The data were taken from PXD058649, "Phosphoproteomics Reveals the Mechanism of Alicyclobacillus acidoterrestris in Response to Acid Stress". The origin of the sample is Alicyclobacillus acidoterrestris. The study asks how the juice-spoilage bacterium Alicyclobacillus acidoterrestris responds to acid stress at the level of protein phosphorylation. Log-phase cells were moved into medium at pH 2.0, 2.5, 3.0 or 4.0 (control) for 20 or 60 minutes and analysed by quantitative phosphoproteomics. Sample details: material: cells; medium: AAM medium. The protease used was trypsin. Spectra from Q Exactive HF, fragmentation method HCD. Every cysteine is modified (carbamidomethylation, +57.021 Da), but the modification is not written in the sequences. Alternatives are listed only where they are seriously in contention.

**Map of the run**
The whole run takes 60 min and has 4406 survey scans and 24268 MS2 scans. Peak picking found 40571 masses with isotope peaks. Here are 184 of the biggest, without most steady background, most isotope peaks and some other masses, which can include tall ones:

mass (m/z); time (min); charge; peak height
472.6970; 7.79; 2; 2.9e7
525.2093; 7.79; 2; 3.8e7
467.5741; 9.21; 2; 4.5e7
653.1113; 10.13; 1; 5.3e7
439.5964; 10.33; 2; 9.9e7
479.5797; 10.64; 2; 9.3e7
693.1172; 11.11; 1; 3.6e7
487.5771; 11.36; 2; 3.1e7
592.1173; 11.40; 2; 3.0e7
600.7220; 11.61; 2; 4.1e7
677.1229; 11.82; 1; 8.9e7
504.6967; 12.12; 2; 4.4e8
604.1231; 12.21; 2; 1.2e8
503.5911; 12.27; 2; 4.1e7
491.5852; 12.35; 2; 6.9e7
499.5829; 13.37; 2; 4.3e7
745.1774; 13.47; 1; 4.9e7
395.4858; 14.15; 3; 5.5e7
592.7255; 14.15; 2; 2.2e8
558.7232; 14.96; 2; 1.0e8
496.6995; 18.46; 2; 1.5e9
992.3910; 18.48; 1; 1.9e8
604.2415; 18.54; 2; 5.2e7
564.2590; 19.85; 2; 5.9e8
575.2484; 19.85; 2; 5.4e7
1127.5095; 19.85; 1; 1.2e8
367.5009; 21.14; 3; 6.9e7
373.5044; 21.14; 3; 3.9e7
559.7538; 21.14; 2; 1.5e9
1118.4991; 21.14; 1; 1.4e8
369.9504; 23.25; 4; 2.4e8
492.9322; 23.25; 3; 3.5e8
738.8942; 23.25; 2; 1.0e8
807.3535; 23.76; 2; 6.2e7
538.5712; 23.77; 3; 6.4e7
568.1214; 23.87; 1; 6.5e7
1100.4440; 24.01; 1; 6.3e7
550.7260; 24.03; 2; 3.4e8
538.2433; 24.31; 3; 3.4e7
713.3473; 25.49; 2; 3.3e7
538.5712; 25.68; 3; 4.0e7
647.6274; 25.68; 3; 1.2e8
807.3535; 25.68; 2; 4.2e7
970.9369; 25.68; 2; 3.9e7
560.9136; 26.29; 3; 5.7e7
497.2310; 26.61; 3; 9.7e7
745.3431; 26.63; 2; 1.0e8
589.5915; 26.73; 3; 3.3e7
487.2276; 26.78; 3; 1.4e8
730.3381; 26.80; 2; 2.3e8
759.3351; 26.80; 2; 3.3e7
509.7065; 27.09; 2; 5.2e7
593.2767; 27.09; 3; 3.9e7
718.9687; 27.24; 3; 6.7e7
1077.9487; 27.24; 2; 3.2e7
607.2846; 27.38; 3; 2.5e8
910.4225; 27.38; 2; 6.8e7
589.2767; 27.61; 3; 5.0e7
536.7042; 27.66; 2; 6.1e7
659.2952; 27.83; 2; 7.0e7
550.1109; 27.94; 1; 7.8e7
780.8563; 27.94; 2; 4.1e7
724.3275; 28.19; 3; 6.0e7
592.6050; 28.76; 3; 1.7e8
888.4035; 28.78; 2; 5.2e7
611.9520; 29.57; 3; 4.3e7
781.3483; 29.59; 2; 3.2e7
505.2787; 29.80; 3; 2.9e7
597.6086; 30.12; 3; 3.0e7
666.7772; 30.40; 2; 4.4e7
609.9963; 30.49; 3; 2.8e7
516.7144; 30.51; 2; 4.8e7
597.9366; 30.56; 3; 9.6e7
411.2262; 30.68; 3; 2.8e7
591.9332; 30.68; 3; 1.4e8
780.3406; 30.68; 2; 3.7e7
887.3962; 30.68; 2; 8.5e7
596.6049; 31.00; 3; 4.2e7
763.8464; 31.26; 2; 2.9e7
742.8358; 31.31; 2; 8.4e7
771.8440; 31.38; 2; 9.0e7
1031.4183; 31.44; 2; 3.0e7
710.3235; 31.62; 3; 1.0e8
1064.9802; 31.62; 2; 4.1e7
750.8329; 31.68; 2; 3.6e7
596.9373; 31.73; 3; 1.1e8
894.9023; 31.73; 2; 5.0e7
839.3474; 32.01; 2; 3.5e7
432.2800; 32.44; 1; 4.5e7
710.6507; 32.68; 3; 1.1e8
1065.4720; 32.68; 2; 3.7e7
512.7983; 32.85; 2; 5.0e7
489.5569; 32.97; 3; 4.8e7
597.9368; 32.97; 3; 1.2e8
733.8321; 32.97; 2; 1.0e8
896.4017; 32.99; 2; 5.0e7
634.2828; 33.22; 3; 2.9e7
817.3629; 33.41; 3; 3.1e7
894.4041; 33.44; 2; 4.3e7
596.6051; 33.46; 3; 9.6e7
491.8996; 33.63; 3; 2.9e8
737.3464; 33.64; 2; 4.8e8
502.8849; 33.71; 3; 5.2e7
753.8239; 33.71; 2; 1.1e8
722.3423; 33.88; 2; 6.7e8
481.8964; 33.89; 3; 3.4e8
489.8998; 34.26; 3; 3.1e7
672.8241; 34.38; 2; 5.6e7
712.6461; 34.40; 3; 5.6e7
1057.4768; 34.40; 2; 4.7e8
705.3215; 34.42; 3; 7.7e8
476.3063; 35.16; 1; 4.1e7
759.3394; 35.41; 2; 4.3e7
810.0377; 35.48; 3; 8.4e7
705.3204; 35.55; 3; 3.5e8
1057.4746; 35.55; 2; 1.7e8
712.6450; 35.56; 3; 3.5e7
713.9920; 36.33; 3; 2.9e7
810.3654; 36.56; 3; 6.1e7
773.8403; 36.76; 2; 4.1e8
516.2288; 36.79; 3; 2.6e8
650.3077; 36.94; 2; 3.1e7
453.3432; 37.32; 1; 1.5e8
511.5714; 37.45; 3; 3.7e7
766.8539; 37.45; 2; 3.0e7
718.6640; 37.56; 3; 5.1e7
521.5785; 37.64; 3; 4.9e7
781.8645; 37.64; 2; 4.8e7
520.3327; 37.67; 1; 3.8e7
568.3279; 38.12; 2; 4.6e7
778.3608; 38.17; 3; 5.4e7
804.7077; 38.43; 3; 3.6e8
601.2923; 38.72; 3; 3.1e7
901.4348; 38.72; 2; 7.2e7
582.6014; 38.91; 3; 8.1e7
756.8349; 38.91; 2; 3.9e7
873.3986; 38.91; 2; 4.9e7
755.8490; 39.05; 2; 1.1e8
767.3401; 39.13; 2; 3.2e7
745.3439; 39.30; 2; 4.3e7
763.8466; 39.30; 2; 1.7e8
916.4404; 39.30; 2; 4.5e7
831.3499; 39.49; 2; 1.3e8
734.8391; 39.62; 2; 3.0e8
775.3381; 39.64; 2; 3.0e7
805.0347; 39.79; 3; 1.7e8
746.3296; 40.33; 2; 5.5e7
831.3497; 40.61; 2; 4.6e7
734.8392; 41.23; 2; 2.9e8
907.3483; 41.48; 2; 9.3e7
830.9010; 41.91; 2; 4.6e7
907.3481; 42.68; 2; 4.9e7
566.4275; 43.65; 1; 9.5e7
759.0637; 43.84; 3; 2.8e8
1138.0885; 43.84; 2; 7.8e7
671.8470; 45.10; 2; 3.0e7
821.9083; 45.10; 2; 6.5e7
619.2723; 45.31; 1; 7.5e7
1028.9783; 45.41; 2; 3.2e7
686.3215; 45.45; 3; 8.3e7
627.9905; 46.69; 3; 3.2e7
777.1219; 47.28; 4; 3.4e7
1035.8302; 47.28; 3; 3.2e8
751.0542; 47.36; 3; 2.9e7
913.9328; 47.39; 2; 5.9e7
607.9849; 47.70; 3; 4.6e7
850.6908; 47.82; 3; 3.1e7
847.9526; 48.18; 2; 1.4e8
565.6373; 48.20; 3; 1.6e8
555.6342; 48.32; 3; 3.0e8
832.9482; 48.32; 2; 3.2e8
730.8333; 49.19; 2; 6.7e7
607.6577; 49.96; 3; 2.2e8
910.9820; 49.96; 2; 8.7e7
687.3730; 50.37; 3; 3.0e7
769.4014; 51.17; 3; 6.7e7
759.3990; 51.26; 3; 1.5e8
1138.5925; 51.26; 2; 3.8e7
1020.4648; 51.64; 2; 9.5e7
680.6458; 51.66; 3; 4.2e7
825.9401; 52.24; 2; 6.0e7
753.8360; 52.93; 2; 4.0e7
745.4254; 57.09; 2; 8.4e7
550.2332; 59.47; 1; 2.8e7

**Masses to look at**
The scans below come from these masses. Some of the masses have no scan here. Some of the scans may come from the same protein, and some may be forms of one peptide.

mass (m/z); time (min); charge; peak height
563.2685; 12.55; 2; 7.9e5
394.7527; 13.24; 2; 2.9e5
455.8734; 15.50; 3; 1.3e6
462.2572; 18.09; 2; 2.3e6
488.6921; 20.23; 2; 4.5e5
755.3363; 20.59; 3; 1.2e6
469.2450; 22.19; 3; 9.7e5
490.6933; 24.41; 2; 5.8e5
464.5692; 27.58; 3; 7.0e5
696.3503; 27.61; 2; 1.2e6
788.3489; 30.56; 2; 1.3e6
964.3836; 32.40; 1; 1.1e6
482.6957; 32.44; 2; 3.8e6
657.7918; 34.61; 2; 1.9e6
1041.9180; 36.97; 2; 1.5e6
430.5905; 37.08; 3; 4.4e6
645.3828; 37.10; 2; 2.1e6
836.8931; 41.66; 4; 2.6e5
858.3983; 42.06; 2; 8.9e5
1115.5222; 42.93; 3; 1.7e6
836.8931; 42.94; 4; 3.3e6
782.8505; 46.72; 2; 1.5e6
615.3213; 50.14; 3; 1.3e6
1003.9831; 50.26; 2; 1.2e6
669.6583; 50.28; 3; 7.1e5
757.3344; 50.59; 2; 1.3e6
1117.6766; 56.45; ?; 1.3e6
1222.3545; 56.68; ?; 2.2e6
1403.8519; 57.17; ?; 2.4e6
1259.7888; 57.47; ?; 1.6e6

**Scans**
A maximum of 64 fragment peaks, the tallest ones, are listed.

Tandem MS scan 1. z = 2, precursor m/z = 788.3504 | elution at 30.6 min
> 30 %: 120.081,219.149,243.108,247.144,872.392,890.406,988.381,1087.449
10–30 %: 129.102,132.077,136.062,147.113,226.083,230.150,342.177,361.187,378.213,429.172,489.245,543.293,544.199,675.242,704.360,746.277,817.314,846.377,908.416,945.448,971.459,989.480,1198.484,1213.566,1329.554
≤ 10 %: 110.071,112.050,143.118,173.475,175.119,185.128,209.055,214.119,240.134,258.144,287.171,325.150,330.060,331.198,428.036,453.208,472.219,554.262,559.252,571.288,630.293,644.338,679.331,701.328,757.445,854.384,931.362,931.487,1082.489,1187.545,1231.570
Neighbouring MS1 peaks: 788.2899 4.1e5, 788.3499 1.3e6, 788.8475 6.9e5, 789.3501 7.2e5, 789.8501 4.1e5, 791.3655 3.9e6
Candidate sequences:
1. FVNQVGNAAMDTT[+79.9663]K	strong
2. FVNQVGNAAMDT[+79.9663]TK	very weak
Positional isomers that this scan does not fully resolve.
From: ABC transporter substrate-binding protein (K1I37_13065, T0DTB8)
Fragment annotation under the best match: 147.113: y1, 429.172: y3, 544.199: y4, 675.242: y5, 746.277: y6, 817.314: y7, 931.362: y8, 988.381: y9, 1087.449: y10, 1329.554: y12, 247.144: b2, 361.187: b3, 489.245: b4, 129.102: y1-H2O, 230.150: y2-H3PO4, 331.198: y3-H3PO4, 890.406: y9-H3PO4, 989.480: y10-H3PO4, 1198.484: y11-NH3, 1231.570: y12-H3PO4, 472.219: b4-NH3, 571.288: b5-NH3, 219.149: a2, 214.119: VN internal, 243.108: NQ internal, 342.177: VNQ internal, 120.081: F immonium

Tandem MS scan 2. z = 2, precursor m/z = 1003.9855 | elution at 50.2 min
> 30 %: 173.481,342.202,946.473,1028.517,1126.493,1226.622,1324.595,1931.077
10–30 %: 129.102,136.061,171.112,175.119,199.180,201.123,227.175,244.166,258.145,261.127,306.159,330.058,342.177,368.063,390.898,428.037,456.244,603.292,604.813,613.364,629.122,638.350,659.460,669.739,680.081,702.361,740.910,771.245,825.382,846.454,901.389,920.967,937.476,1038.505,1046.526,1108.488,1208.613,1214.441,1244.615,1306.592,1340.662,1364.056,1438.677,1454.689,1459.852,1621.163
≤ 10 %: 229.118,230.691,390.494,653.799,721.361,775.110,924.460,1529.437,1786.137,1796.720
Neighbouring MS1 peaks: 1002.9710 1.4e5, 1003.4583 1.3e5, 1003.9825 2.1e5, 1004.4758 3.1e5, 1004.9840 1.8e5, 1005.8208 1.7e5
Candidate sequences:
1. LIDINNPTPQTVDS[+79.9663]LMR	very strong
From: Small ribosomal subunit protein uS10 (rpsJ, T0D2V6)
Fragment annotation: 175.119: y1, 306.159: y2, 901.389: y7, 1126.493: y9, 1324.595: y11, 227.175: b2, 342.202: b3, 603.292: y5-H3PO4, 702.361: y6-H3PO4, 1028.517: y9-H3PO4, 1108.488: y9-H2O, 1226.622: y11-H3PO4, 1306.592: y11-H2O, 653.799: y11-H2O²⁺, 1340.662: y12-H3PO4, 199.180: a2, 342.177: INN internal, 456.244: IDIN internal

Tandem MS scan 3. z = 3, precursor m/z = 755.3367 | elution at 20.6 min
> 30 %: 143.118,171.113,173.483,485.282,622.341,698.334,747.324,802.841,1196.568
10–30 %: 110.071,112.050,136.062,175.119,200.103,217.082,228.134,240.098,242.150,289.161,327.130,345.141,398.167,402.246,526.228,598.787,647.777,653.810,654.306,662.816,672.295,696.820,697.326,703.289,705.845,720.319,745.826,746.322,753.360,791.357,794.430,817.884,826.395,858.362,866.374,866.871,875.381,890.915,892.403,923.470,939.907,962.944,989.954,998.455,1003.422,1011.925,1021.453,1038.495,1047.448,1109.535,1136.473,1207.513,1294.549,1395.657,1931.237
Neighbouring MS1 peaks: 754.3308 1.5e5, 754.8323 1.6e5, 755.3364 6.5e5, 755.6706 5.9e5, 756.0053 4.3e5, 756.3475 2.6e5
Candidate sequences:
1. VAAGSEQQAQSADETAHT[+79.9663]LNR	very strong
From: Methyl-accepting chemotaxis protein (K1I37_00615, A0A9E7CR34)
Fragment annotation: 175.119: y1, 289.161: y2, 402.246: y3, 720.319: y5, 791.357: y6, 892.403: y7, 1021.453: y8, 1136.473: y9, 1207.513: y10, 1294.549: y11, 647.777: y11²⁺, 747.324: y13²⁺, 875.381: y15²⁺, 939.907: y16²⁺, 1011.925: y18²⁺, 1047.448: y19²⁺, 171.113: b2, 242.150: b3, 485.282: y4-H3PO4, 622.341: y5-H3PO4, 703.289: y5-NH3, 794.430: y7-H3PO4, 923.470: y8-H3PO4, 1038.495: y9-H3PO4, 1109.535: y10-H3PO4, 1196.568: y11-H3PO4, 598.787: y11-H3PO4²⁺, 662.816: y12-H3PO4²⁺, 1395.657: y13-H3PO4, 698.334: y13-H3PO4²⁺, 802.841: y14-NH3²⁺, 826.395: y15-H3PO4²⁺, 866.374: y15-H2O²⁺, 866.871: y15-NH3²⁺, 890.915: y16-H3PO4²⁺, 962.944: y18-H3PO4²⁺, 998.455: y19-H3PO4²⁺, 143.118: a2, 200.103: QA internal, 217.082: SE internal, 228.134: LN internal, 327.130: SEQ-H2O internal, 345.141: SEQ internal, 110.071: H immonium

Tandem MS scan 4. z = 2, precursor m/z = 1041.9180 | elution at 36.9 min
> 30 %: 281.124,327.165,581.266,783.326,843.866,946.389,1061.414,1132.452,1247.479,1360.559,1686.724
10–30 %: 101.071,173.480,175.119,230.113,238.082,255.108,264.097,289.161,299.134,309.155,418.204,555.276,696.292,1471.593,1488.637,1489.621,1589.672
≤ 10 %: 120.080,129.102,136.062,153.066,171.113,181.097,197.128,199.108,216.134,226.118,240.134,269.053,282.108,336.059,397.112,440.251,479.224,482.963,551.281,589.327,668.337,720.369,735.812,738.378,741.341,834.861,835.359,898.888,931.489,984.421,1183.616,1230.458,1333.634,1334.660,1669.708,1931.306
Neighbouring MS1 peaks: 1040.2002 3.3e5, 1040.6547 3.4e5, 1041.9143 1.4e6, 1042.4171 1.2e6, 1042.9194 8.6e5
Candidate sequences:
1. S[+79.9663]TQPTQLDADYSDYENR	weak
2. ST[+79.9663]QPTQLDADYSDYENR	weak
Positional isomers that this scan does not fully resolve.
From: RNA polymerase sporulation sigma factor SigH (sigH, T0BZS1)
Fragment annotation under the best match: 175.119: y1, 289.161: y2, 418.204: y3, 581.266: y4, 696.292: y5, 783.326: y6, 946.389: y7, 1061.414: y8, 1132.452: y9, 1247.479: y10, 1360.559: y11, 1589.672: y13, 1686.724: y14, 843.866: y14²⁺, 269.053: b2, 397.112: b3, 1230.458: y10-NH3, 1471.593: y12-NH3, 735.812: y12-H2O²⁺, 1669.708: y14-NH3, 834.861: y14-H2O²⁺, 835.359: y14-NH3²⁺, 898.888: y15-H2O²⁺, 299.134: b3-H3PO4, 738.378: b7-H3PO4, 171.113: PT-CO internal, 181.097: PT-H2O internal, 199.108: PT internal, 226.118: QP internal, 230.113: TQ internal, 309.155: TQP-H2O internal, 327.165: TQP internal, 440.251: PTQL internal, 555.276: PTQLD internal, 101.071: Q immonium

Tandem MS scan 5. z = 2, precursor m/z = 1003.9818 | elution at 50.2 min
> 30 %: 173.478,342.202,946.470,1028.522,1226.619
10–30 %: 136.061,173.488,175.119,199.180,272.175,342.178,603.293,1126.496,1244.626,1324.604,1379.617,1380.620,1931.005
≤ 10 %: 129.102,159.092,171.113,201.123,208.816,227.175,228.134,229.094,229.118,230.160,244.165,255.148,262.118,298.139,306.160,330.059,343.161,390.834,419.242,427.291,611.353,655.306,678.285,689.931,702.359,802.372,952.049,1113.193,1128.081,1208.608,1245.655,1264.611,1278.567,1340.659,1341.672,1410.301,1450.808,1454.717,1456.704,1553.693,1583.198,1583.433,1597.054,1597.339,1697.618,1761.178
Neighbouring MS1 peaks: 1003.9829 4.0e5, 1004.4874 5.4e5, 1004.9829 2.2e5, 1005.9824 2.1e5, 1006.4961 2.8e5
Same precursor as scan 2 and at about the same time. The peaks in common include that scan's b2, b3, y1, y2, y9 and y11.
Candidate sequences:
1. LIDINNPTPQTVDS[+79.9663]LMR	very strong
From: Small ribosomal subunit protein uS10 (rpsJ, T0D2V6)
Fragment annotation: 175.119: y1, 306.160: y2, 419.242: y3, 1126.496: y9, 1324.604: y11, 227.175: b2, 342.202: b3, 603.293: y5-H3PO4, 702.359: y6-H3PO4, 1028.522: y9-H3PO4, 1226.619: y11-H3PO4, 1340.659: y12-H3PO4, 1454.717: y13-H3PO4, 199.180: a2, 342.178: INN internal, 343.161: DIN internal, 1341.672: y12-H3PO4 13C

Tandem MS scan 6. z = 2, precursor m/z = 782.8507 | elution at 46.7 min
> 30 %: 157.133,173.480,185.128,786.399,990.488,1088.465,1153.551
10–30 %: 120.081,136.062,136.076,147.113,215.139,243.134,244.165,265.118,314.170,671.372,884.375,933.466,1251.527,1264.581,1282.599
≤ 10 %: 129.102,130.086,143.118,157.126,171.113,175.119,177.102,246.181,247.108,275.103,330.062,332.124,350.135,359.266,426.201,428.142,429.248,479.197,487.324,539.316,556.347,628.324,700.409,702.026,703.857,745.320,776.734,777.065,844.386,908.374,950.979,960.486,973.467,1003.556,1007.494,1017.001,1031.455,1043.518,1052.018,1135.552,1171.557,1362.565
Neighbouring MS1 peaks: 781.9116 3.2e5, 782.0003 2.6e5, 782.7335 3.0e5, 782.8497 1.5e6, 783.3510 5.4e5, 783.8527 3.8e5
Candidate sequences:
1. AIEYGFDDS[+79.9663]QIVK	very strong
From: ABC transporter substrate-binding protein (K1I37_13065, T0DTB8)
Fragment annotation: 147.113: y1, 246.181: y2, 359.266: y3, 487.324: y4, 884.375: y7, 1088.465: y9, 1251.527: y10, 185.128: b2, 314.170: b3, 129.102: y1-H2O, 130.086: y1-NH3, 556.347: y5-H3PO4, 671.372: y6-H3PO4, 786.399: y7-H3PO4, 933.466: y8-H3PO4, 990.488: y9-H3PO4, 1153.551: y10-H3PO4, 1282.599: y11-H3PO4, 1362.565: y11-H2O, 157.133: a2, 215.139: IE-CO internal, 243.134: IE internal, 332.124: EYG-H2O internal, 350.135: EYG internal, 120.081: F immonium, 136.076: Y immonium

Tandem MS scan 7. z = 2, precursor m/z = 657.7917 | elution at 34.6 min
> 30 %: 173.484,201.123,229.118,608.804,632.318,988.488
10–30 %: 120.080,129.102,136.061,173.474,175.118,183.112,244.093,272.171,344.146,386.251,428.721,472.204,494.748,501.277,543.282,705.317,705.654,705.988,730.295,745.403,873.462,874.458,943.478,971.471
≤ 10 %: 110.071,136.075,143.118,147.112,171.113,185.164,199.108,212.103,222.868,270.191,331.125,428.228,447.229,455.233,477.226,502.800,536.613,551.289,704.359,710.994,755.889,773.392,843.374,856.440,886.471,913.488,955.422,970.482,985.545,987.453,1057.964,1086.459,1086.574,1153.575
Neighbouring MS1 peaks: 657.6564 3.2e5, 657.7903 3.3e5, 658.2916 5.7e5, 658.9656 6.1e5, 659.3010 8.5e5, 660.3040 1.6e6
Candidate sequences:
1. DIDQLMDRT[+79.9663]K	very strong
From: Protoheme IX farnesyltransferase (cyoE, T0BSY4)
Fragment annotation: 147.112: y1, 730.295: y5, 843.374: y6, 1086.459: y8, 229.118: b2, 344.146: b3, 472.204: b4, 987.453: b8, 129.102: y1-H2O, 386.251: y3-H3PO4, 501.277: y4-H3PO4, 632.318: y5-H3PO4, 745.403: y6-H3PO4, 873.462: y7-H3PO4, 988.488: y8-H3PO4, 494.748: y8-H3PO4²⁺, 551.289: y9-H3PO4²⁺, 201.123: a2, 608.804: p-H3PO4²⁺, 244.093: DQ internal, 874.458: y7-H3PO4 13C

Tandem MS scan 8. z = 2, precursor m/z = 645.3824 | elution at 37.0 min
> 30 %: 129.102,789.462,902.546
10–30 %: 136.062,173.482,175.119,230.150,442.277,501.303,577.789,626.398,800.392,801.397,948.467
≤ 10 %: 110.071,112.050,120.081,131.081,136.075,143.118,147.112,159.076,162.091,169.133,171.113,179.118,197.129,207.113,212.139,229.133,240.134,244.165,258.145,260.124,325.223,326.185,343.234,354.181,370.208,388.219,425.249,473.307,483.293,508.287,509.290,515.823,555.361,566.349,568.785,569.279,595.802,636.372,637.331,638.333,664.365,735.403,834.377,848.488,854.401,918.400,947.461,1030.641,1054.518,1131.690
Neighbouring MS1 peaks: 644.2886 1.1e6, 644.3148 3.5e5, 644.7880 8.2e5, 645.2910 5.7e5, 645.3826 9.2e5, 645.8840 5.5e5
Candidate sequences:
1. SATKIYAIPGLR	very strong
From: Aminotransferase class I/II-fold pyridoxal phosphate-dependent enzyme (K1I37_17975, T0D097)
Fragment annotation: 175.119: y1, 442.277: y4, 555.361: y5, 626.398: y6, 789.462: y7, 902.546: y8, 1030.641: y9, 515.823: y9²⁺, 1131.690: y10, 566.349: y10²⁺, 159.076: b2, 260.124: b3, 388.219: b4, 501.303: b5, 664.365: b6, 735.403: b7, 848.488: b8, 425.249: y4-NH3, 370.208: b4-H2O, 483.293: b5-H2O, 131.081: a2, 473.307: a5, 636.372: p-H2O²⁺, 143.118: GL-CO internal, 171.113: GL internal, 212.139: TK-H2O internal, 230.150: TK internal, 325.223: TKI-H2O internal, 343.234: TKI internal, 136.075: Y immonium

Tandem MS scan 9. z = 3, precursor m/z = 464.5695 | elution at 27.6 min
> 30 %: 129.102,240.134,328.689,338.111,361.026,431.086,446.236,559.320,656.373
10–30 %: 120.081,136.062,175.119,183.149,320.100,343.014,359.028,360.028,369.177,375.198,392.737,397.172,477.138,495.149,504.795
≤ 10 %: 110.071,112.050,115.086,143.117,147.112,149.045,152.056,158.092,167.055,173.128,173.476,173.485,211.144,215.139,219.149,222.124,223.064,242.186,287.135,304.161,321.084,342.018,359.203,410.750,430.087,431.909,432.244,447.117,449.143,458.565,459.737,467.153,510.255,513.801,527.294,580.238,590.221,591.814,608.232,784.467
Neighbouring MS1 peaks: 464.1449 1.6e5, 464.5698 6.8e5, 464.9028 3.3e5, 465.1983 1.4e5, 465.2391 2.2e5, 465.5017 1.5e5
Candidate sequences:
1. SFPSSVNNIAAER	strong
From: DUF4238 domain-containing protein (K1I37_02010, T0BKG8)
Fragment annotation: 175.119: y1, 304.161: y2, 375.198: y3, 446.236: y4, 559.320: y5, 158.092: y1-NH3, 287.135: y2-NH3, 458.565: p-H2O³⁺, 120.081: F immonium

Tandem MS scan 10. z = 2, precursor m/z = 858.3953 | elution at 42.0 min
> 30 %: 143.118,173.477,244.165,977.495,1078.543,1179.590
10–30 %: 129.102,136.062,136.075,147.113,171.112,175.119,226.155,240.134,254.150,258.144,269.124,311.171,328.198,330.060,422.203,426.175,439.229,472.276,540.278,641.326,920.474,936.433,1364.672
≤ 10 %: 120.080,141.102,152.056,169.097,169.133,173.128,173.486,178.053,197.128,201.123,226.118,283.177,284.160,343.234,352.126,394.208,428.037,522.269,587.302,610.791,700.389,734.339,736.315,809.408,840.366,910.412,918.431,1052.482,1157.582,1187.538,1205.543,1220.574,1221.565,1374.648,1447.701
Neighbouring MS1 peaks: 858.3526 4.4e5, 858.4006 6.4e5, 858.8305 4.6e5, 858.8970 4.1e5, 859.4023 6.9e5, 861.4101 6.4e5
Candidate sequences:
1. GIT[+79.9663]GQTTGGYLDEVPK	very strong
From: Prepilin-type N-terminal cleavage/methylation domain-containing protein (K1I37_03670, A0A9E6ZJW0)
Fragment annotation: 147.113: y1, 244.165: y2, 343.234: y3, 472.276: y4, 587.302: y5, 700.389: y6, 920.474: y8, 977.495: y9, 1078.543: y10, 1179.590: y11, 1364.672: y13, 171.112: b2, 352.126: b3, 129.102: y1-H2O, 226.155: y2-H2O, 1447.701: y14-H3PO4, 254.150: b3-H3PO4, 311.171: b4-H3PO4, 439.229: b5-H3PO4, 540.278: b6-H3PO4, 641.326: b7-H3PO4, 918.431: b10-H3PO4, 1374.648: b14-H3PO4, 143.118: a2, 809.408: p-H3PO4²⁺, 169.133: VP-CO internal, 197.128: VP internal, 136.075: Y immonium

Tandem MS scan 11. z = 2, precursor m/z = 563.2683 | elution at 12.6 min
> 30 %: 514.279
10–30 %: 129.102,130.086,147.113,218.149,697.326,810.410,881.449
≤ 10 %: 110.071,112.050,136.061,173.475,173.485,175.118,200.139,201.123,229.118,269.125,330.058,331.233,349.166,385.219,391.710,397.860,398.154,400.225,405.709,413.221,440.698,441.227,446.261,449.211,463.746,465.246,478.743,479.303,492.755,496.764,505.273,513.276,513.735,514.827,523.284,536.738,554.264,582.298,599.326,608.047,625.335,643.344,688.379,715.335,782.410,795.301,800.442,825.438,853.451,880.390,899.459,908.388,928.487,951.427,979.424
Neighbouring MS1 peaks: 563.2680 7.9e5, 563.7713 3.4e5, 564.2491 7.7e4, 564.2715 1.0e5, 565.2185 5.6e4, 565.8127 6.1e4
Candidate sequences:
1. VERQS[+79.9663]DLAK	very strong
From: Aspartokinase (K1I37_08885, T0BLM6)
Fragment annotation: 147.113: y1, 218.149: y2, 331.233: y3, 446.261: y4, 449.211: y7²⁺, 513.735: y8²⁺, 229.118: b2, 385.219: b3, 513.276: b4, 795.301: b6, 398.154: b6²⁺, 908.388: b7, 979.424: b8, 129.102: y1-H2O, 130.086: y1-NH3, 200.139: y2-H2O, 643.344: y6-H3PO4, 880.390: y7-NH3, 400.225: y7-H3PO4²⁺, 440.698: y7-NH3²⁺, 928.487: y8-H3PO4, 582.298: b5-H3PO4, 697.326: b6-H3PO4, 349.166: b6-H3PO4²⁺, 810.410: b7-H3PO4, 405.709: b7-H3PO4²⁺, 881.449: b8-H3PO4, 441.227: b8-H3PO4²⁺, 201.123: a2, 951.427: a8, 514.279: p-H3PO4²⁺, 554.264: p-H2O²⁺

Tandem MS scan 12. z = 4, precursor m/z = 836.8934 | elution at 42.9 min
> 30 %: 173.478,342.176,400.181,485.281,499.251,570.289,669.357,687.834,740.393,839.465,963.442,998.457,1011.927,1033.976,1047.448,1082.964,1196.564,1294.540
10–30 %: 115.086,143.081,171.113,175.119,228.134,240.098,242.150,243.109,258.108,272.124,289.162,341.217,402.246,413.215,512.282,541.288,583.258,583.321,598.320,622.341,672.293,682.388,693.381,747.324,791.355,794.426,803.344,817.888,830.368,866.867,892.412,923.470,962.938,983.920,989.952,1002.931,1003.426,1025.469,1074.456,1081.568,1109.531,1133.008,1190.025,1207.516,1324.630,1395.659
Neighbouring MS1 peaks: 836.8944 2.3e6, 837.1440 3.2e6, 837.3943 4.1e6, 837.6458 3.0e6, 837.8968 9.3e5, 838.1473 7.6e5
Compared with scan 3, this peptide measures about 1080.56 Da heavier. Recurring here: scan 3's y3, y6, y7, y10, y11, y13²⁺, y18²⁺ and y19²⁺.
Candidate sequences:
1. AAEQVAVAVQNVAAGSEQQAQSADETAHT[+79.9663]LNR	very strong
From: Methyl-accepting chemotaxis protein (K1I37_00615, A0A9E7CR34)
Fragment annotation: 175.119: y1, 289.162: y2, 402.246: y3, 583.258: y4, 791.355: y6, 892.412: y7, 1207.516: y10, 1294.540: y11, 747.324: y13²⁺, 1011.927: y18²⁺, 1047.448: y19²⁺, 1082.964: y20²⁺, 143.081: b2, 272.124: b3, 400.181: b4, 499.251: b5, 570.289: b6, 669.357: b7, 740.393: b8, 839.465: b9, 1081.568: b11, 485.281: y4-H3PO4, 622.341: y5-H3PO4, 693.381: y6-H3PO4, 794.426: y7-H3PO4, 923.470: y8-H3PO4, 1003.426: y8-H2O, 1109.531: y10-H3PO4, 1196.564: y11-H3PO4, 1324.630: y12-H3PO4, 1395.659: y13-H3PO4, 866.867: y15-NH3²⁺, 962.938: y18-H3PO4²⁺, 1002.931: y18-H2O²⁺, 998.457: y19-H3PO4²⁺, 1033.976: y20-H3PO4²⁺, 1074.456: y20-NH3²⁺, 115.086: a2, 171.113: VA internal, 228.134: QV internal, 240.098: EQ-H2O internal, 242.150: AVA internal, 243.109: QN internal, 258.108: EQ internal, 341.217: VAVA internal, 342.176: VQN internal, 413.215: AVQN internal, 963.442: y18-H3PO4²⁺ 13C

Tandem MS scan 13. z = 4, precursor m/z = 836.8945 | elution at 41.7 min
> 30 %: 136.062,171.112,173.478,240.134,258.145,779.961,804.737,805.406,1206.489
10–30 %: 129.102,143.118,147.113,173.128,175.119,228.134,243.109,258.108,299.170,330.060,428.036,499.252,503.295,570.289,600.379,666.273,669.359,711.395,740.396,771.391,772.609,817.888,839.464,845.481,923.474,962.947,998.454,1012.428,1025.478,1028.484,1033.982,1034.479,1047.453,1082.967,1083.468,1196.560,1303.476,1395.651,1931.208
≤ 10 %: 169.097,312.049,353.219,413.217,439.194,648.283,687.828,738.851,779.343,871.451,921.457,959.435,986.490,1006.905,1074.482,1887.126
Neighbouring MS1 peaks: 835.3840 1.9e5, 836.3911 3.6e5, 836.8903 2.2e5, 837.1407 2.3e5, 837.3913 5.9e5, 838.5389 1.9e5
The same precursor as scan 12. A modification may sit on another residue here, which would move the fragments between the two sites. The peaks in common include that scan's b5, b6, b7, b8, b9, y1, y19²⁺ and y20²⁺.
Candidate sequences:
1. AAEQVAVAVQNVAAGSEQQAQSADET[+79.9663]AHTLNR	moderate
2. AAEQVAVAVQNVAAGSEQQAQS[+79.9663]ADETAHTLNR	very weak
Positional isomers that this scan does not fully resolve.
From: Methyl-accepting chemotaxis protein (K1I37_00615, A0A9E7CR34)
Fragment annotation under the best match: 175.119: y1, 503.295: y4, 711.395: y6, 1047.453: y19²⁺, 1082.967: y20²⁺, 499.252: b5, 570.289: b6, 669.359: b7, 740.396: b8, 839.464: b9, 923.474: y8-H3PO4, 1196.560: y11-H3PO4, 1395.651: y13-H3PO4, 962.947: y18-H3PO4²⁺, 998.454: y19-H3PO4²⁺, 1033.982: y20-H3PO4²⁺, 299.170: QVA internal, 413.217: AVQN internal, 1034.479: y20-H3PO4²⁺ 13C, 1083.468: y20²⁺ 13C

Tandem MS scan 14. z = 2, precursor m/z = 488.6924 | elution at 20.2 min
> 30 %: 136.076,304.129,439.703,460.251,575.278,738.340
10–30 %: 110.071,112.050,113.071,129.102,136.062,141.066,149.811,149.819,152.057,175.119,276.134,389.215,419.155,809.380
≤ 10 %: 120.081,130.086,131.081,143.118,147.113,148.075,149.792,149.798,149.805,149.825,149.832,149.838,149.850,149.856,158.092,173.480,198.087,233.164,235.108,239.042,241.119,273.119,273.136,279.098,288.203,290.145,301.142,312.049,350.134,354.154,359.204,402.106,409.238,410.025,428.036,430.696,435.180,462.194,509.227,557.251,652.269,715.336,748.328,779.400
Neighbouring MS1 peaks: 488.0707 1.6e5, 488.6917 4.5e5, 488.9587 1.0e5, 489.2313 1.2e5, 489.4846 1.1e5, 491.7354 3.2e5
Candidate sequences:
1. S[+79.9663]AYDAVDR	very strong
From: Orotate phosphoribosyltransferase (pyrE, A0A9E6ZJD2)
Fragment annotation: 175.119: y1, 290.145: y2, 389.215: y3, 460.251: y4, 575.278: y5, 738.340: y6, 809.380: y7, 239.042: b2, 402.106: b3, 158.092: y1-NH3, 273.119: y2-NH3, 141.066: b2-H3PO4, 304.129: b3-H3PO4, 419.155: b4-H3PO4, 439.703: p-H3PO4²⁺, 235.108: AY internal, 279.098: YD internal, 350.134: AYD internal, 136.076: Y immonium

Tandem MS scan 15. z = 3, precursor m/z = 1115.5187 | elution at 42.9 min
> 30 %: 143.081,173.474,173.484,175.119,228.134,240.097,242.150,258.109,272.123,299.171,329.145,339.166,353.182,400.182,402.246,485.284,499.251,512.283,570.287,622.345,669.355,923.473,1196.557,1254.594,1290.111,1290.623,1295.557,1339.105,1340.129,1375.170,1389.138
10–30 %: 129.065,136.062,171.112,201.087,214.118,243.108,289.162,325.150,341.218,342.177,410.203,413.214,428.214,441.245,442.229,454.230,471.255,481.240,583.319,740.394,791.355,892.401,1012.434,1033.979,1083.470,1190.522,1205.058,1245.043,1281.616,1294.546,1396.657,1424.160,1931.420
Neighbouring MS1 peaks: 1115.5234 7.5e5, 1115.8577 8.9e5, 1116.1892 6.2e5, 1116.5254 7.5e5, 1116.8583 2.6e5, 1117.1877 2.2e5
Same neutral mass as scan 12, at another charge and at about the same time. The peaks in common include scan 12's b7, b8, y1, y2, y3, y6, y7 and y11.
Candidate sequences:
1. AAEQVAVAVQNVAAGSEQQAQSADETAHT[+79.9663]LNR	very strong
From: Methyl-accepting chemotaxis protein (K1I37_00615, A0A9E7CR34)
Fragment annotation: 175.119: y1, 289.162: y2, 402.246: y3, 791.355: y6, 892.401: y7, 1294.546: y11, 143.081: b2, 272.123: b3, 400.182: b4, 499.251: b5, 570.287: b6, 669.355: b7, 740.394: b8, 485.284: y4-H3PO4, 622.345: y5-H3PO4, 923.473: y8-H3PO4, 1196.557: y11-H3PO4, 1033.979: y20-H3PO4²⁺, 1245.043: y23-NH3²⁺, 481.240: b5-H2O, 471.255: a5, 242.150: AVA internal, 299.171: QVA internal, 329.145: AEQ internal, 341.218: VAVA internal, 342.177: VQN internal, 413.214: AVQN internal, 428.214: AEQV internal, 441.245: VQNV internal, 1295.557: y11 13C

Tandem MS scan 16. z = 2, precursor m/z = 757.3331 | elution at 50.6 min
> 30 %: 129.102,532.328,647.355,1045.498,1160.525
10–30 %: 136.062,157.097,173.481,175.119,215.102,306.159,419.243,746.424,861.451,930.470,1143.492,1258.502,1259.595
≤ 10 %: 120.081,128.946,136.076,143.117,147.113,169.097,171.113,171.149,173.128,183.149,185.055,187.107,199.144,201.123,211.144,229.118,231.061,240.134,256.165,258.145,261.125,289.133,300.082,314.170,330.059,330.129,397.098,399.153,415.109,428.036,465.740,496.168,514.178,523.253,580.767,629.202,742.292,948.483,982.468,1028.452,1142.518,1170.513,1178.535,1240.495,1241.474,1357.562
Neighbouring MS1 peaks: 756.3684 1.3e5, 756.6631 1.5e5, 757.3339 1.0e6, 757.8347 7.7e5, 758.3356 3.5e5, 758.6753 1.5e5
Candidate sequences:
1. GVVDDS[+79.9663]DVDLLMR	very strong
From: Orotate phosphoribosyltransferase (pyrE, A0A9E6ZJD2)
Fragment annotation: 175.119: y1, 306.159: y2, 419.243: y3, 532.328: y4, 647.355: y5, 746.424: y6, 861.451: y7, 1028.452: y8, 1258.502: y10, 1357.562: y11, 157.097: b2, 256.165: b3, 289.133: y2-NH3, 930.470: y8-H3PO4, 465.740: y8-H3PO4²⁺, 1045.498: y9-H3PO4, 523.253: y9-H3PO4²⁺, 1160.525: y10-H3PO4, 1240.495: y10-H2O, 1241.474: y10-NH3, 580.767: y10-H3PO4²⁺, 1259.595: y11-H3PO4, 129.102: a2, 171.149: VV-CO internal, 187.107: VD-CO internal, 199.144: VV internal, 201.123: DL-CO internal, 215.102: VD internal, 229.118: DL internal, 231.061: DD internal, 314.170: VVD internal, 330.129: VDD internal

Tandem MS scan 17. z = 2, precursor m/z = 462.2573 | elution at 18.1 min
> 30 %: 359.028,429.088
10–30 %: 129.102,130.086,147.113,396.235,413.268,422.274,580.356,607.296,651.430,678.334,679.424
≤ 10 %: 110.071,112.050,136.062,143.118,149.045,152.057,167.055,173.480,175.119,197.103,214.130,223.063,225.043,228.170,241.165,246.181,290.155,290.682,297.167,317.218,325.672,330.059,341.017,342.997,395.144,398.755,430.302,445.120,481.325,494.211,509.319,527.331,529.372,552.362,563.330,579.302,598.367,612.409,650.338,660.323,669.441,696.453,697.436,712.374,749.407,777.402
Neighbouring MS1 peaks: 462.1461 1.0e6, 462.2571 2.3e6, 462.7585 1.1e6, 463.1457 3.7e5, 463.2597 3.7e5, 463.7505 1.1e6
Candidate sequences:
1. GRT[+79.9663]VIAVK	very strong
From: Large ribosomal subunit protein bL32 (rpmF, A0A9E6ZRM9)
Fragment annotation: 147.113: y1, 246.181: y2, 317.218: y3, 430.302: y4, 529.372: y5, 214.130: b2, 395.144: b3, 494.211: b4, 607.296: b5, 678.334: b6, 777.402: b7, 129.102: y1-H2O, 130.086: y1-NH3, 228.170: y2-H2O, 612.409: y6-H3PO4, 197.103: b2-NH3, 297.167: b3-H3PO4, 396.235: b4-H3PO4, 509.319: b5-H3PO4, 580.356: b6-H3PO4, 660.323: b6-H2O, 290.682: b6-H3PO4²⁺, 679.424: b7-H3PO4, 579.302: a5, 650.338: a6, 749.407: a7, 413.268: p-H3PO4²⁺

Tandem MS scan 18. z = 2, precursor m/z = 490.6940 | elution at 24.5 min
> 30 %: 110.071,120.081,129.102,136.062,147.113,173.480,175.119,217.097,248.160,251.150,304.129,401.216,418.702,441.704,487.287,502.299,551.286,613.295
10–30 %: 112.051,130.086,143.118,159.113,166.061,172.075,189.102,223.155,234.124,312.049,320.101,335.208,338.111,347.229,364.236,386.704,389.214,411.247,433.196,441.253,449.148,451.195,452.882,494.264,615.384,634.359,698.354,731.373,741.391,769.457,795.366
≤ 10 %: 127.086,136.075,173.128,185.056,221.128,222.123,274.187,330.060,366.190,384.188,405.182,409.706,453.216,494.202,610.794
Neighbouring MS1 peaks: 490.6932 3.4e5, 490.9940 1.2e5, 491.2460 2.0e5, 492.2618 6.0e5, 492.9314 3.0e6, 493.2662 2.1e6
Candidate sequences:
1. DS[+79.9663]FGM[+15.9949]VTK	very strong
From: Glutamate dehydrogenase (K1I37_12950, T0C9F5)
Fragment annotation: 147.113: y1, 248.160: y2, 347.229: y3, 494.264: y4, 551.286: y5, 698.354: y6, 129.102: y1-H2O, 130.086: y1-NH3, 487.287: y5-CH4SO, 634.359: y6-CH4SO, 384.188: y7-H3PO4²⁺, 185.056: b2-H3PO4, 441.704: p-H3PO4²⁺, 405.182: GM[+15.9949]VT internal, 120.081: F immonium

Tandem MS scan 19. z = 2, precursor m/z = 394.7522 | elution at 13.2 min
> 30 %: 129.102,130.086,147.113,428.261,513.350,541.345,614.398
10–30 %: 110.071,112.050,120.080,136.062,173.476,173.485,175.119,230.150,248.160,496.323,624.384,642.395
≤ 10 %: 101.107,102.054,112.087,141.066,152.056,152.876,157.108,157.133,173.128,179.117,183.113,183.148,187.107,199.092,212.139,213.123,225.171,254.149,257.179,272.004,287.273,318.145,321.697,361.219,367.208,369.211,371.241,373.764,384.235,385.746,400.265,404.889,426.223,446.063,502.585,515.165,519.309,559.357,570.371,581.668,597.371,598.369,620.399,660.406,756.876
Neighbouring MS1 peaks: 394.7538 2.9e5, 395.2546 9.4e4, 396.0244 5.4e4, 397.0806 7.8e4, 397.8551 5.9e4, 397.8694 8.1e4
Candidate sequences:
1. RITGITK	moderate
From: Adenylosuccinate synthetase (purA, T0BXL3), if the peptide is right
Fragment annotation: 147.113: y1, 248.160: y2, 519.309: y5, 371.241: b3, 428.261: b4, 541.345: b5, 642.395: b6, 321.697: b6²⁺, 129.102: y1-H2O, 130.086: y1-NH3, 230.150: y2-H2O, 624.384: b6-H2O, 400.265: a4, 513.350: a5, 614.398: a6, 385.746: p-H2O²⁺, 101.107: K immonium, 112.087: R-NH3 immonium

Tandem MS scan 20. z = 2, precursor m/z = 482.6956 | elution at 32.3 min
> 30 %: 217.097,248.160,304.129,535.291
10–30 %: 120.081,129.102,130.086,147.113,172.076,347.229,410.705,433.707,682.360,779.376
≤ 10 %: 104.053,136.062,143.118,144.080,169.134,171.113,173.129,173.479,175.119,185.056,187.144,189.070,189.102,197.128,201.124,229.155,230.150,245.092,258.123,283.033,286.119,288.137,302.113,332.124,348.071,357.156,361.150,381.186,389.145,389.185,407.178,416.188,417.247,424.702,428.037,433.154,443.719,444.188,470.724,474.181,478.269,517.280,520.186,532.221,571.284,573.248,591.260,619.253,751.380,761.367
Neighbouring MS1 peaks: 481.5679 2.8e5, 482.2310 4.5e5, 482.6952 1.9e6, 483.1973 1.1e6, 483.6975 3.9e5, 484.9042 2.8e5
Compared with scan 18, this peptide measures about 16.00 Da lighter. Shared peaks include that scan's y1, y2 and y3. Shifted by that mass: that scan's y4 to 478.269, y5 to 535.291, y6 to 682.360.
Candidate sequences:
1. DS[+79.9663]FGMVTK	very strong
From: Glutamate dehydrogenase (K1I37_12950, T0C9F5)
Fragment annotation: 147.113: y1, 248.160: y2, 347.229: y3, 478.269: y4, 535.291: y5, 682.360: y6, 283.033: b2, 129.102: y1-H2O, 130.086: y1-NH3, 230.150: y2-H2O, 517.280: y5-H2O, 751.380: y7-H3PO4, 185.056: b2-H3PO4, 332.124: b3-H3PO4, 389.145: b4-H3PO4, 520.186: b5-H3PO4, 619.253: b6-H3PO4, 433.707: p-H3PO4²⁺, 474.181: p-NH3²⁺, 173.129: VT-CO internal, 189.070: GM internal, 201.124: VT internal, 288.137: GMV internal, 389.185: GMVT internal, 104.053: M immonium, 120.081: F immonium

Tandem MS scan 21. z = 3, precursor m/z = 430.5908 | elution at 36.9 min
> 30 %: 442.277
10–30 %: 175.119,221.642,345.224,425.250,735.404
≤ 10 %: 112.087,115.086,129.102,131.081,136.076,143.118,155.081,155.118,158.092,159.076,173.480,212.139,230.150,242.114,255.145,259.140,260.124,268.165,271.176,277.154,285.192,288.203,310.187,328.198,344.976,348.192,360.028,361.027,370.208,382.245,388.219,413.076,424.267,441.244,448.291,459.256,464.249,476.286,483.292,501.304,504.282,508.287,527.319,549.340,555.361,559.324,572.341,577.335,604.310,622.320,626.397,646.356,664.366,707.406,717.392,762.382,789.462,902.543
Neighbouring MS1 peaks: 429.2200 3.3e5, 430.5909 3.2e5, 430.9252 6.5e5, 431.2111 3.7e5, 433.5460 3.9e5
Same neutral mass as scan 8, in a different charge state and at about the same time. The peaks in common include scan 8's b6, b7, y1, y4, y5, y6, y7 and y8.
Candidate sequences:
1. SATKIYAIPGLR	very strong
From: Aminotransferase class I/II-fold pyridoxal phosphate-dependent enzyme (K1I37_17975, T0D097)
Fragment annotation: 175.119: y1, 288.203: y2, 345.224: y3, 442.277: y4, 221.642: y4²⁺, 555.361: y5, 626.397: y6, 789.462: y7, 902.543: y8, 159.076: b2, 260.124: b3, 388.219: b4, 501.304: b5, 664.366: b6, 735.404: b7, 158.092: y1-NH3, 271.176: y2-NH3, 328.198: y3-NH3, 424.267: y4-H2O, 425.250: y4-NH3, 242.114: b3-H2O, 370.208: b4-H2O, 483.292: b5-H2O, 646.356: b6-H2O, 717.392: b7-H2O, 131.081: a2, 707.406: a7, 155.081: PG internal, 212.139: TK-H2O internal, 230.150: TK internal, 268.165: IPG internal, 277.154: IY internal, 348.192: IYA internal, 476.286: KIYA internal, 112.087: R-NH3 immonium, 136.076: Y immonium

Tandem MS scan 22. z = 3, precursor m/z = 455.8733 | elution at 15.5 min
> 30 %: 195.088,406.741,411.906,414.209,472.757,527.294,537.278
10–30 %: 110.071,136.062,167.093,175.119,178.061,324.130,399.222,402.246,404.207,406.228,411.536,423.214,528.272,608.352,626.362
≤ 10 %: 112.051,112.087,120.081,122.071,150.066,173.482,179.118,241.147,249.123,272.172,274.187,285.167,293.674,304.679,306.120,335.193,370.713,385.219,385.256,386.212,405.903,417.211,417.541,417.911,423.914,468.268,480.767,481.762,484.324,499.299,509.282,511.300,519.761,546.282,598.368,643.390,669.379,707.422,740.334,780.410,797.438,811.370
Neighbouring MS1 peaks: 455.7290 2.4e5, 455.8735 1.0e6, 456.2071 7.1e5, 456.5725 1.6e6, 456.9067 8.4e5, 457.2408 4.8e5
Candidate sequences:
1. GHEFGAT[+79.9663]TGRPR	strong
2. GHEFGATT[+79.9663]GRPR	very weak
Positional isomers that this scan does not fully resolve.
From: Adenylosuccinate synthetase (purA, T0BXL3)
Fragment annotation under the best match: 175.119: y1, 272.172: y2, 293.674: y5²⁺, 195.088: b2, 324.130: b3, 468.268: y4-NH3, 669.379: y6-H3PO4, 335.193: y6-H3PO4²⁺, 370.713: y7-H3PO4²⁺, 797.438: y8-H3PO4, 399.222: y8-H3PO4²⁺, 472.757: y9-H3PO4²⁺, 537.278: y10-H3PO4²⁺, 306.120: b3-H2O, 167.093: a2, 423.214: p-H3PO4³⁺, 110.071: H immonium, 112.087: R-NH3 immonium, 120.081: F immonium

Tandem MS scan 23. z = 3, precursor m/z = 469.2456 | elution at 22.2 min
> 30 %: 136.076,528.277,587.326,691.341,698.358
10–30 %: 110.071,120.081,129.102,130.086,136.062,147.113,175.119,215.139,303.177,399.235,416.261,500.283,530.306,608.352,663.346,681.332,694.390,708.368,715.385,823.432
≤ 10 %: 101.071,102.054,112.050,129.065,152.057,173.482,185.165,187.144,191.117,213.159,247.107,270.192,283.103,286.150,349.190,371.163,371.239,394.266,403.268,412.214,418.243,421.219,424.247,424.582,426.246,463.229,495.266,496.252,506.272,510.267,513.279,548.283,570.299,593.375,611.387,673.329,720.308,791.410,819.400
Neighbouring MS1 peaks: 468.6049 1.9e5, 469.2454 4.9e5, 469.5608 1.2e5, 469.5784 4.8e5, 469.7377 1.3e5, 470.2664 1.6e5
Candidate sequences:
1. RLEEYQGNLQR	very strong
From: ATP-dependent protease subunit HslV (hslV, T0C0X6)
Fragment annotation: 175.119: y1, 303.177: y2, 416.261: y3, 530.306: y4, 587.326: y5, 715.385: y6, 270.192: b2, 399.235: b3, 528.277: b4, 691.341: b5, 819.400: b6, 286.150: y2-NH3, 513.279: y4-NH3, 570.299: y5-NH3, 698.358: y6-NH3, 191.117: b3-H2O²⁺, 510.267: b4-H2O, 673.329: b5-H2O, 371.239: a3, 500.283: a4, 663.346: a5, 791.410: a6, 101.071: Q immonium, 102.054: E immonium, 136.076: Y immonium

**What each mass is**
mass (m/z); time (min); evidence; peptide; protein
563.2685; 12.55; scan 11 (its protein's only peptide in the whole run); VERQS[+79.9663]DLAK; Aspartokinase (T0BLM6) (rests on one peptide)
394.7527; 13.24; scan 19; RITGITK (uncertain); purA, if the peptide is right
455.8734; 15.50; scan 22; GHEFGAT[+79.9663]TGRPR (site uncertain); purA
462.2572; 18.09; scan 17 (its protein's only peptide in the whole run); GRT[+79.9663]VIAVK; rpmF (rests on one peptide)
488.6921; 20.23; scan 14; S[+79.9663]AYDAVDR; pyrE
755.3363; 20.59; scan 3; VAAGSEQQAQSADETAHT[+79.9663]LNR; Methyl-accepting chemotaxis protein (A0A9E7CR34)
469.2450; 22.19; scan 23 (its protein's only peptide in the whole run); RLEEYQGNLQR; hslV (rests on one peptide)
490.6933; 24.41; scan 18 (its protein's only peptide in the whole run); DS[+79.9663]FGM[+15.9949]VTK; Glutamate dehydrogenase (T0C9F5) (rests on one peptide)
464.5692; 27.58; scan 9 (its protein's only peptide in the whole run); SFPSSVNNIAAER; DUF4238 domain-containing protein (T0BKG8) (rests on one peptide)
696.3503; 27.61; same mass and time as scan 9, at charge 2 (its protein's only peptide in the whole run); SFPSSVNNIAAER; DUF4238 domain-containing protein (T0BKG8) (rests on one peptide)
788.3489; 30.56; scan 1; FVNQVGNAAMDTT[+79.9663]K (site uncertain); ABC transporter substrate-binding protein (T0DTB8)
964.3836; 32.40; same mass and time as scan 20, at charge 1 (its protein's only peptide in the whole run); DS[+79.9663]FGMVTK; Glutamate dehydrogenase (T0C9F5) (rests on one peptide)
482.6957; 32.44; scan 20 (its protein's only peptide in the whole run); DS[+79.9663]FGMVTK; Glutamate dehydrogenase (T0C9F5) (rests on one peptide)
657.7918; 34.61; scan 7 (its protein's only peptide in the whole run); DIDQLMDRT[+79.9663]K; cyoE (rests on one peptide)
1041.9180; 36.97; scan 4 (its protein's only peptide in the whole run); S[+79.9663]TQPTQLDADYSDYENR (site uncertain); sigH (rests on one peptide)
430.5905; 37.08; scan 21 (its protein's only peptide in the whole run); SATKIYAIPGLR; Aminotransferase class I/II-fold pyridoxal phosphate-dependent enzyme (T0D097) (rests on one peptide)
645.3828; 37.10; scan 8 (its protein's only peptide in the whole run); SATKIYAIPGLR; Aminotransferase class I/II-fold pyridoxal phosphate-dependent enzyme (T0D097) (rests on one peptide)
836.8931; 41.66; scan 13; AAEQVAVAVQNVAAGSEQQAQSADET[+79.9663]AHTLNR (site uncertain); Methyl-accepting chemotaxis protein (A0A9E7CR34)
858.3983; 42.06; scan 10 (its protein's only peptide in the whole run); GIT[+79.9663]GQTTGGYLDEVPK; Prepilin-type N-terminal cleavage/methylation domain-containing protein (A0A9E6ZJW0) (rests on one peptide)
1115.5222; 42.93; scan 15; AAEQVAVAVQNVAAGSEQQAQSADETAHT[+79.9663]LNR; Methyl-accepting chemotaxis protein (A0A9E7CR34)
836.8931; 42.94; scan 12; AAEQVAVAVQNVAAGSEQQAQSADETAHT[+79.9663]LNR; Methyl-accepting chemotaxis protein (A0A9E7CR34)
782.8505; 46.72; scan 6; AIEYGFDDS[+79.9663]QIVK; ABC transporter substrate-binding protein (T0DTB8)
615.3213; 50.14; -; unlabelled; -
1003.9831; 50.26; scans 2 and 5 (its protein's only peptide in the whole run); LIDINNPTPQTVDS[+79.9663]LMR; rpsJ (rests on one peptide)
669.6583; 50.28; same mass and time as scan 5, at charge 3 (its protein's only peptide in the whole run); LIDINNPTPQTVDS[+79.9663]LMR; rpsJ (rests on one peptide)
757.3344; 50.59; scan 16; GVVDDS[+79.9663]DVDLLMR; pyrE
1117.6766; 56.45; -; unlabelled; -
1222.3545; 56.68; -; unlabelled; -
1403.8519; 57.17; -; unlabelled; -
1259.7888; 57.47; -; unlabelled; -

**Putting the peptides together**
- Scans 1 and 6: 2 peptides of ABC transporter substrate-binding protein (K1I37_13065, T0DTB8). These scans cover residues 211-224 and 350-362 of its 572 residues.
- Scans 3, 12, 13 and 15: 2 peptides of Methyl-accepting chemotaxis protein (K1I37_00615, A0A9E7CR34). These scans cover residues 287-318 of its 566 residues.
- Scans 14 and 16: 2 peptides of Orotate phosphoribosyltransferase (pyrE, A0A9E6ZJD2). These scans cover residues 130-137 and 187-199 of its 209 residues.